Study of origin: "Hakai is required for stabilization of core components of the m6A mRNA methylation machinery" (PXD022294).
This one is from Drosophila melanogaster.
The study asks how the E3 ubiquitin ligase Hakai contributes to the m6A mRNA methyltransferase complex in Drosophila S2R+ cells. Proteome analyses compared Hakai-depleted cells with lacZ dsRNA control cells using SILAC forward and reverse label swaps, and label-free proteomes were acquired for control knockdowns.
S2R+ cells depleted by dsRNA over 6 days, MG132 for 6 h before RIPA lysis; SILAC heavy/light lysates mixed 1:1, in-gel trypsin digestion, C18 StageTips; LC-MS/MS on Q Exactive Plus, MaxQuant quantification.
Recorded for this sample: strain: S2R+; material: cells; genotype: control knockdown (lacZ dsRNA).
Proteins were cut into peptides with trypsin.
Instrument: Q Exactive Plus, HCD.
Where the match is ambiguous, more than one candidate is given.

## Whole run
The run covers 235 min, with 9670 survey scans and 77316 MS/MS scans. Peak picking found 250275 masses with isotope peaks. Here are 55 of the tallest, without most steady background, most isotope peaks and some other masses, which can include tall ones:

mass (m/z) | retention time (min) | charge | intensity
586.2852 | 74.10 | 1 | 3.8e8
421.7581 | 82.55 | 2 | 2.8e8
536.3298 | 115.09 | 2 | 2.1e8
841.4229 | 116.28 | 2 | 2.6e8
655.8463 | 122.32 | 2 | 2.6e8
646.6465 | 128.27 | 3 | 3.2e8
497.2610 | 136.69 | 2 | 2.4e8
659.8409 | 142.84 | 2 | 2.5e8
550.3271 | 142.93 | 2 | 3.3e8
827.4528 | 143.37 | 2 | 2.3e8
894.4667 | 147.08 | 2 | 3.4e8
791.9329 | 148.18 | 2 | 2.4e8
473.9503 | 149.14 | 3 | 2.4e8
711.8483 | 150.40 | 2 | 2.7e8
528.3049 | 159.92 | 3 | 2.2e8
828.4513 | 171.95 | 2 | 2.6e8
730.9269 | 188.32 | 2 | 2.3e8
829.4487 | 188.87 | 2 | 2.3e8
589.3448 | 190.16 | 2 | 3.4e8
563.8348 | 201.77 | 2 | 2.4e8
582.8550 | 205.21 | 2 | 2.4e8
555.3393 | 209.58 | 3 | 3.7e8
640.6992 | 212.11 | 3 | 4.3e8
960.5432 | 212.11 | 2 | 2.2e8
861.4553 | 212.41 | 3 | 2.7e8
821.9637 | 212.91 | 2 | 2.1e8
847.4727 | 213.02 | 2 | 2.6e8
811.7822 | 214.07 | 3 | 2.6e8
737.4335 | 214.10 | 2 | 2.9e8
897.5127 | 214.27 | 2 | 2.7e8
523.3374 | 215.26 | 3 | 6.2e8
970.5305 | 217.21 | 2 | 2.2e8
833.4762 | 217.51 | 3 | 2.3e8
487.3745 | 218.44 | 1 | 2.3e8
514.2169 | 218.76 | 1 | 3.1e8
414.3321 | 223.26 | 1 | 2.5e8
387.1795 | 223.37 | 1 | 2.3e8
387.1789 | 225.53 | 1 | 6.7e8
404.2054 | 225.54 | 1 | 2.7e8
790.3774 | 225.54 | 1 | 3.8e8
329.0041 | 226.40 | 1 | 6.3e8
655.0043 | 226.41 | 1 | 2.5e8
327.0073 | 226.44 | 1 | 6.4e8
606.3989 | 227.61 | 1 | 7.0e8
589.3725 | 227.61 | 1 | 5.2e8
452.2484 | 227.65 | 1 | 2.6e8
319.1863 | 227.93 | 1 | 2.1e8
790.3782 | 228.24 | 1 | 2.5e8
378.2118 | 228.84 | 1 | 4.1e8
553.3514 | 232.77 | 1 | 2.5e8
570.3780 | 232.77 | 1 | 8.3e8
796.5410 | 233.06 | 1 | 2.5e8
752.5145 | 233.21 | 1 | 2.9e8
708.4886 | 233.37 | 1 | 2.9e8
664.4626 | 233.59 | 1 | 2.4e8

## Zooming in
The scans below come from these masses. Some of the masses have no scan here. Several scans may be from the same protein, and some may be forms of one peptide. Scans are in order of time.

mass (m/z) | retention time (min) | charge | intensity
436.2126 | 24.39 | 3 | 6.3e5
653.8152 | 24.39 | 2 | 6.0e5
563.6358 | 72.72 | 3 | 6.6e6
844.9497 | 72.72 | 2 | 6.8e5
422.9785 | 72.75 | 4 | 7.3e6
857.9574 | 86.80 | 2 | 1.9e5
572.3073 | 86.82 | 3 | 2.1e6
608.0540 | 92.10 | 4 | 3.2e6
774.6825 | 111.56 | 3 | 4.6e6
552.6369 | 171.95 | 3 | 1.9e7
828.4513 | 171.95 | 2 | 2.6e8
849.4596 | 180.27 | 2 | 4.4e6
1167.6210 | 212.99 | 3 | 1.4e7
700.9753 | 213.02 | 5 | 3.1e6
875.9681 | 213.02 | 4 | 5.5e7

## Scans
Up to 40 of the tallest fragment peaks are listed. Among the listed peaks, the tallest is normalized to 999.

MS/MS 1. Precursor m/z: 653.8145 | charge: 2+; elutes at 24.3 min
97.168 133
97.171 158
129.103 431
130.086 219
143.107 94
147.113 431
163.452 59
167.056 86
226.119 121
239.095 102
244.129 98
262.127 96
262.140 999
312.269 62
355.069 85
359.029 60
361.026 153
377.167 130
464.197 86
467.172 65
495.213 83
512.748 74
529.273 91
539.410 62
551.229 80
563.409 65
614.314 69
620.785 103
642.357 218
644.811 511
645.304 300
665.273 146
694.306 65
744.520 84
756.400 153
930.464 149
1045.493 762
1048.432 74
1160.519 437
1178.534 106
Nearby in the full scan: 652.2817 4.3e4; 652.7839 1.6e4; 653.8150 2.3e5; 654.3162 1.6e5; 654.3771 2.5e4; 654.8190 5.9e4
What each peak is: 262.140 y2, 1045.493 b10, 644.811 precursor-H2O++, 1160.519 b11, 129.103 a2, 147.113 y1, 645.304 precursor-NH3++, 130.086 y1-NH3, 642.357 b6, 756.400 b7, 930.464 b9, 665.273 y6, 377.167 y3, 244.129 y2-H2O, 529.273 b5, 464.197 y4, 551.229 y5
Peptide candidates: {"VGRDTINSSDDK": 0.99}

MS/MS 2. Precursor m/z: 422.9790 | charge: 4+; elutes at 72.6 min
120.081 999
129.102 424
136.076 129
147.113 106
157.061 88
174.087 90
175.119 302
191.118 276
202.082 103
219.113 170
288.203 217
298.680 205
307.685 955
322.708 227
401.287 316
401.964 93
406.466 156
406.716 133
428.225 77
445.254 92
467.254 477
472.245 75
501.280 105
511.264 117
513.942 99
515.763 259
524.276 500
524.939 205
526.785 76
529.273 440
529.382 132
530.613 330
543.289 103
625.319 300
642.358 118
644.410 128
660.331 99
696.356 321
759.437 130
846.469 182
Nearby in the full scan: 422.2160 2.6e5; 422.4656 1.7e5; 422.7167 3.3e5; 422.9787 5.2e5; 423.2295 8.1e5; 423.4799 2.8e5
Compared with scan 1, the neutral mass is about 382.27 Da heavier. Recurring here: scan 1's b5 and b6. Shifted by that mass: that scan's y1 to 529.382 (y4 here), y2 to 644.410 (y5 here), y3 to 759.437 (y6 here), y4 to 846.469 (y7 here).
What each peak is: 524.276 y9++, 467.254 y8++, 529.273 b5, 129.102 a2, 530.613 y14+++, 401.287 y3, 175.119 y1, 515.763 y9-NH3++, 322.708 y5++, 288.203 y2, 846.469 y7, 529.382 y4, 759.437 y6, 644.410 y5, 642.358 b6, 511.264 b5-H2O, 501.280 a5, 202.082 NS internal, 174.087 NS-CO internal, 428.225 b4
Peptide candidates: {"VGRDTINSSDDKILR": 0.99}

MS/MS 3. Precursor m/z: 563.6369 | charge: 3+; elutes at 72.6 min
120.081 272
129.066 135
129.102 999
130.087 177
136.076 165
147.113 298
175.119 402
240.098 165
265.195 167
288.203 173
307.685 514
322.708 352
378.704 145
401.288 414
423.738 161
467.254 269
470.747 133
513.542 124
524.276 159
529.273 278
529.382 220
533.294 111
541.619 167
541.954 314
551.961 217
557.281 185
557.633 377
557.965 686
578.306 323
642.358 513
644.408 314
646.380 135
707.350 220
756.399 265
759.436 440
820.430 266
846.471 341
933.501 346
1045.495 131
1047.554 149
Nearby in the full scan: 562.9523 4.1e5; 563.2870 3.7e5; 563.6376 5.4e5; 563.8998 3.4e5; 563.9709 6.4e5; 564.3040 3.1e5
The same neutral mass as scan 2, at another charge and at about the same time. Recurring here: that scan's y3, y4, y5, y5++, y6, y7, y8++ and y9++.
What each peak is: 129.102 a2, 557.965 precursor-NH3+++, 642.358 b6, 759.436 y6, 401.288 y3, 175.119 y1, 557.633 precursor-H2O+++, 322.708 y5++, 933.501 y8, 846.471 y7, 644.408 y5, 529.273 b5, 467.254 y8++, 756.399 b7, 529.382 y4, 288.203 y2, 265.195 y4++, 423.738 y7++, 524.276 y9++, 1047.554 y9, 378.704 b7++, 1045.495 b10
Peptide candidates: {"VGRDTINSSDDKILR": 0.99}

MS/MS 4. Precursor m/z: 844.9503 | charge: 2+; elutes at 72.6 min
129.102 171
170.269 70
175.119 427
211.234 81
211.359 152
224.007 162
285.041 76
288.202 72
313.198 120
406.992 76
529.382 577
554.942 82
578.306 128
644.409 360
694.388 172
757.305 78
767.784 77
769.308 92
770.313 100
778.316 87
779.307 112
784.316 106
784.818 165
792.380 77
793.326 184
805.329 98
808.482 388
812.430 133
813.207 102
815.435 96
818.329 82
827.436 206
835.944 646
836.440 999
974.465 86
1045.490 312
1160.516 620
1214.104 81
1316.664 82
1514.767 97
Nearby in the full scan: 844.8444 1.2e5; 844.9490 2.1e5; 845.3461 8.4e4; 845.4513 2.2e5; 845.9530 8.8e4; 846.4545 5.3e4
The same neutral mass as scan 2, in a different charge state and at about the same time. The peaks in common include scan 2's y1, y2, y4 and y5.
What each peak is: 836.440 precursor-NH3++, 835.944 precursor-H2O++, 1160.516 b11, 529.382 y4, 175.119 y1, 644.409 y5, 1045.490 b10, 129.102 a2, 313.198 b3, 1514.767 b14, 288.202 y2
Peptide candidates: {"VGRDTINSSDDKILR": 0.90}

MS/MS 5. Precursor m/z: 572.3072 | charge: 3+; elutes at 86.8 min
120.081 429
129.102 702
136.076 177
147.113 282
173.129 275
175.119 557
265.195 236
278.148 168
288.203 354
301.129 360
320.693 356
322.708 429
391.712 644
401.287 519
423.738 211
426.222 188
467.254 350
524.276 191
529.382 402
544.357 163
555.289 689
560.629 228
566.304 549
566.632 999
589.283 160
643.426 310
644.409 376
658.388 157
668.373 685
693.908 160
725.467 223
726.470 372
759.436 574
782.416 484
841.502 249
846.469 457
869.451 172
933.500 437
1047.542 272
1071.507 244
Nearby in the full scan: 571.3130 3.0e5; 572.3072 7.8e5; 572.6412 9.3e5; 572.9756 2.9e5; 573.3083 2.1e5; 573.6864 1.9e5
Compared with scan 3, the neutral mass is about 26.01 Da heavier. The peaks in common include scan 3's y5++, y6, y7, y7++, y8, y8++, y9 and y9++. Shifted by that mass, divided by the ion's charge: that scan's b5 to 555.289, b6 to 668.373, b7 to 782.416, b7++ to 391.712, b10 to 1071.507.
What each peak is: 566.632 precursor-NH3+++, 555.289 b5, 668.373 b6, 391.712 b7++, 759.436 y6, 175.119 y1, 566.304 precursor-H2O+++, 401.287 y3, 782.416 b7, 846.469 y7, 933.500 y8, 322.708 y5++, 529.382 y4, 644.409 y5, 288.203 y2, 467.254 y8++, 1047.542 y9, 1071.507 b10, 265.195 y4++, 423.738 y7++, 524.276 y9++, 426.222 b8-H2O++, 869.451 b8, 278.148 b5++
Peptide candidates: {"[+26.0157]-VGRDTINSSDDKILR": 0.85}

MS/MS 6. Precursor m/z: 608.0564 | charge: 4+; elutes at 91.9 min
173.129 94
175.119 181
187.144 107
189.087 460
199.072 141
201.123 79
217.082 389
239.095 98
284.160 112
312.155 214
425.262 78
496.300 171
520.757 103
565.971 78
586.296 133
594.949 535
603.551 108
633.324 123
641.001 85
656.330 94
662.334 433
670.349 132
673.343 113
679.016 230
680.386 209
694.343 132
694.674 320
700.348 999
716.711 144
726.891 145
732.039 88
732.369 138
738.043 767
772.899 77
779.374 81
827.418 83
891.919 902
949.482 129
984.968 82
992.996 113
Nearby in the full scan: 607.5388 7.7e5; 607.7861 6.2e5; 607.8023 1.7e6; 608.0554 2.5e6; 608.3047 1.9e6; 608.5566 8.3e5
What each peak is: 700.348 y18+++, 738.043 y19+++, 189.087 a2, 662.334 y17+++, 217.082 b2, 312.155 b3-H2O, 680.386 y6, 175.119 y1, 496.300 y4, 726.891 y12++, 199.072 b2-H2O, 670.349 y11++, 949.482 y16++, 633.324 y16+++, 992.996 y17++, 603.551 precursor-NH3++++, 827.418 y7, 425.262 y3, 565.971 y14+++
Peptide candidates: {"DTINSSDDKILRQDM[+15.9949]PSALHR at M+1": 0.90}

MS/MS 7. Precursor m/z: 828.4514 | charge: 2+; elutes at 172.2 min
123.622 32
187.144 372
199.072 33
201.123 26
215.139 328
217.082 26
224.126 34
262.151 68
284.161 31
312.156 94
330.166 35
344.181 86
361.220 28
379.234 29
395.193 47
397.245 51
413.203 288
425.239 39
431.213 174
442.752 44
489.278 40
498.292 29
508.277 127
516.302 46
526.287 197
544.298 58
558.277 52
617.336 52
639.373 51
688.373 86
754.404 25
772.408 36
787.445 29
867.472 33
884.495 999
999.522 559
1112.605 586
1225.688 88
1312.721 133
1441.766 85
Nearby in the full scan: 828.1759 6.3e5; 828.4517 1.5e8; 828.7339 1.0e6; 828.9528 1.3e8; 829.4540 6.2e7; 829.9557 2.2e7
What each peak is: 884.495 y8, 1112.605 y10, 999.522 y9, 187.144 a2, 215.139 b2, 413.203 b4-H2O, 526.287 b5-H2O, 431.213 b4, 1312.721 y12, 312.156 DPV internal, 1225.688 y11, 688.373 y6, 344.181 b3, 1441.766 y13, 262.151 y2, 544.298 b5, 617.336 y5, 639.373 b6-H2O, 516.302 a5, 442.752 y8++, 489.278 y4, 425.239 LDPV internal, 772.408 b7, 330.166 IES internal, 867.472 y8-NH3, 199.072 ES-H2O internal, 787.445 y7, 361.220 y3, 217.082 ES internal, 201.123 SI internal, 754.404 b7-H2O
Peptide candidates: {"TIESILDPVAQQVSR": 0.99}

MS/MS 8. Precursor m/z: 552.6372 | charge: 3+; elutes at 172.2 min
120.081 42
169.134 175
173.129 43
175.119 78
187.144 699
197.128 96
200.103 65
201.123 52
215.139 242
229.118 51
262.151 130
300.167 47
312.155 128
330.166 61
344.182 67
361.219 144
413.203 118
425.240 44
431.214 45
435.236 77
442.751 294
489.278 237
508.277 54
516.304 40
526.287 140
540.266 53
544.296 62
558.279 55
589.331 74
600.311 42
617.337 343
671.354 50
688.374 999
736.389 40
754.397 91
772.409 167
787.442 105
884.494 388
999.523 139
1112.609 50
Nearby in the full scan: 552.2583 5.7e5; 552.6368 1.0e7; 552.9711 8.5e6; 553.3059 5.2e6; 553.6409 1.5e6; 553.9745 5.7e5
Same neutral mass as scan 7, at another charge and at about the same time. Shared peaks include scan 7's y4, y5, y6, y7, y8, y8++, y9 and y10.
What each peak is: 688.374 y6, 187.144 a2, 884.494 y8, 617.337 y5, 442.751 y8++, 215.139 b2, 489.278 y4, 772.409 b7, 361.219 y3, 526.287 b5-H2O, 999.523 y9, 262.151 y2, 312.155 DPV internal, 413.203 b4-H2O, 787.442 y7, 197.128 b2-H2O, 754.397 b7-H2O, 175.119 y1, 344.182 b3, 200.103 AQ internal, 544.296 b5, 330.166 IES internal, 201.123 SI internal, 229.118 LD internal, 671.354 y6-NH3, 1112.609 y10, 300.167 y5-H2O++, 431.214 b4, 425.240 LDPV internal, 173.129 SI-CO internal, 600.311 y5-NH3, 516.304 a5
Peptide candidates: {"TIESILDPVAQQVSR": 0.99}

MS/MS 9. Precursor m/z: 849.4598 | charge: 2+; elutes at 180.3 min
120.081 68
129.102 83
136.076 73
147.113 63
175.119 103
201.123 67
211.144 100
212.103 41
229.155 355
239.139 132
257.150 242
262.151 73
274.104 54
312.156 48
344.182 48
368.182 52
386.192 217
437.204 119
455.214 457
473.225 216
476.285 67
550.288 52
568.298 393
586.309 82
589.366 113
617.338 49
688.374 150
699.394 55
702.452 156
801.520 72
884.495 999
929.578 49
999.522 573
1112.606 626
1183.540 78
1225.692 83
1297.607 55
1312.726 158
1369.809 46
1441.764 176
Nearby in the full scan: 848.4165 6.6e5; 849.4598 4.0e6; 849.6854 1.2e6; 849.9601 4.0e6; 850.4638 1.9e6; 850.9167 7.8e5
Compared with scan 8, this peptide measures about 42.02 Da heavier. Recurring here: scan 8's y1, y2, y5, y6, y8, y9 and y10. Shifted by that mass: that scan's b2 to 257.150, b3 to 386.192, b4 to 473.225, b5 to 586.309.
What each peak is: 884.495 y8, 1112.606 y10, 999.522 y9, 455.214 b4-H2O, 568.298 b5-H2O, 229.155 a2, 257.150 b2, 386.192 b3, 473.225 b4, 1441.764 y13, 1312.726 y12, 688.374 y6, 239.139 b2-H2O, 175.119 y1, 1225.692 y11, 586.309 b5, 262.151 y2, 201.123 SI internal, 699.394 b6, 368.182 b3-H2O, 617.338 y5, 312.156 DPV internal
Peptide candidates: {"[+42.0106]-TIESILDPVAQQVSR": 0.85}

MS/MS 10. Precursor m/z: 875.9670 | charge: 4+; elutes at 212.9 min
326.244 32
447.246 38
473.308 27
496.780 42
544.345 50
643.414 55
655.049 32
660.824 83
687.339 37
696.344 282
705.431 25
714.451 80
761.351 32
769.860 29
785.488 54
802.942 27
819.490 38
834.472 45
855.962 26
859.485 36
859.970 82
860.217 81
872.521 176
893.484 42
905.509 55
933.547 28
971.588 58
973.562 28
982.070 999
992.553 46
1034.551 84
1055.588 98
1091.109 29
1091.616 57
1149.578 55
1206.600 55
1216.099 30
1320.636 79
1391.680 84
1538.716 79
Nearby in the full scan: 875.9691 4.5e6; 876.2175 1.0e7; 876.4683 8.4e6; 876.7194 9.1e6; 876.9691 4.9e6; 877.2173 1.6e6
What each peak is: 982.070 y19++, 696.344 b13++, 872.521 y9, 1055.588 y20++, 1391.680 b13, 1034.551 b9, 660.824 b12++, 859.970 precursor-CH4SO++++, 860.217 precursor-CH4SO++++ M+1, 714.451 y7, 1320.636 b12, 1538.716 b14, 971.588 y10, 1091.616 y21++ M+1, 1206.600 b11, 1149.578 b10, 643.414 y6, 905.509 b8, 785.488 y8, 544.345 y5, 834.472 b7, 819.490 y16++, 687.339 b13-H2O++, 326.244 b3, 761.351 b14-NH3++, 655.049 y19+++, 1216.099 b22++, 1091.109 y21++, 769.860 b14++, 933.547 y18++, 973.562 y19-NH3++, 473.308 y4, 705.431 b6
Peptide candidates: {"LVILHEEAEDGNAM[+15.9949]PDLSRPVQVVSAAVANLVK": 0.99}

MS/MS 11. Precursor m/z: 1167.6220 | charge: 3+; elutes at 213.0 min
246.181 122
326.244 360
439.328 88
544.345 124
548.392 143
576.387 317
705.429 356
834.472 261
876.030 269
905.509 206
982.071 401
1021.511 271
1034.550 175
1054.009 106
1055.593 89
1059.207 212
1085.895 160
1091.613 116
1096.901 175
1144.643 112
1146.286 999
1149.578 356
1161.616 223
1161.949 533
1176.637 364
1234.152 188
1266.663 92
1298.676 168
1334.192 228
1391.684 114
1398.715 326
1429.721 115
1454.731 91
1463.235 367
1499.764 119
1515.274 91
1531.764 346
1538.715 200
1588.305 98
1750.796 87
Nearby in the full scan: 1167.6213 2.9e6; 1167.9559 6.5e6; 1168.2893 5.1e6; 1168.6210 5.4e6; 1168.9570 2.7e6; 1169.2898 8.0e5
The same neutral mass as scan 10, in a different charge state and at about the same time. Shared peaks include that scan's b8, b9, b10, b13, b14, y5, y19++ and y20++.
What each peak is: 1146.286 precursor-CH4SO+++, 1161.949 precursor-NH3+++, 982.071 y19++, 1463.235 y28++, 1176.637 y23++, 326.244 b3, 1149.578 b10, 705.429 b6, 1531.764 y29++, 1398.715 y27++, 576.387 b5, 876.030 y17++, 834.472 b7, 1334.192 y26++, 1161.616 precursor-H2O+++, 1059.207 y30+++, 905.509 b8, 1538.715 b14, 1234.152 y24++, 1034.550 b9, 1096.901 y31+++, 1298.676 y25++, 548.392 a5, 544.345 y5, 246.181 y2, 1499.764 y29-CH4SO++, 1429.721 b27++, 1391.684 b13, 1144.643 y23-CH4SO++, 1054.009 b19++, 1588.305 y30++, 1454.731 y28-NH3++, 1055.593 y20++, 439.328 b4, 1750.796 b16
Peptide candidates: {"LVILHEEAEDGNAM[+15.9949]PDLSRPVQVVSAAVANLVK": 0.90}

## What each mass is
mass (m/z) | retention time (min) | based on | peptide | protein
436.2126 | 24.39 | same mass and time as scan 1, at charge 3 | VGRDTINSSDDK | Vinc
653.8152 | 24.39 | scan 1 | VGRDTINSSDDK | Vinc
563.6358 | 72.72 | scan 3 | VGRDTINSSDDKILR | Vinc
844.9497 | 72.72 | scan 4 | VGRDTINSSDDKILR | Vinc
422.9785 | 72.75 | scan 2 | VGRDTINSSDDKILR | Vinc
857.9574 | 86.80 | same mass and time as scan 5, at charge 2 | [+26.0157]-VGRDTINSSDDKILR | Vinc
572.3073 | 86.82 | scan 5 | [+26.0157]-VGRDTINSSDDKILR | Vinc
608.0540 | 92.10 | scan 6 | DTINSSDDKILRQDM[+15.9949]PSALHR at M+1 | Vinc
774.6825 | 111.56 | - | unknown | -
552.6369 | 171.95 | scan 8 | TIESILDPVAQQVSR | Vinc
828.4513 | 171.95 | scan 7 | TIESILDPVAQQVSR | Vinc
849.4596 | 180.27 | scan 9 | [+42.0106]-TIESILDPVAQQVSR | Vinc
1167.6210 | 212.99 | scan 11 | LVILHEEAEDGNAM[+15.9949]PDLSRPVQVVSAAVANLVK | Vinc
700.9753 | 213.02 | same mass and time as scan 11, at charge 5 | LVILHEEAEDGNAM[+15.9949]PDLSRPVQVVSAAVANLVK | Vinc
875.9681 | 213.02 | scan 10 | LVILHEEAEDGNAM[+15.9949]PDLSRPVQVVSAAVANLVK | Vinc

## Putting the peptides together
- Scans 1, 2, 3, 4, 5, 6, 7, 8, 9, 10 and 11: 5 peptides of Vinculin (Vinc, O46037). These scans cover residues 8-79 of its 961 residues.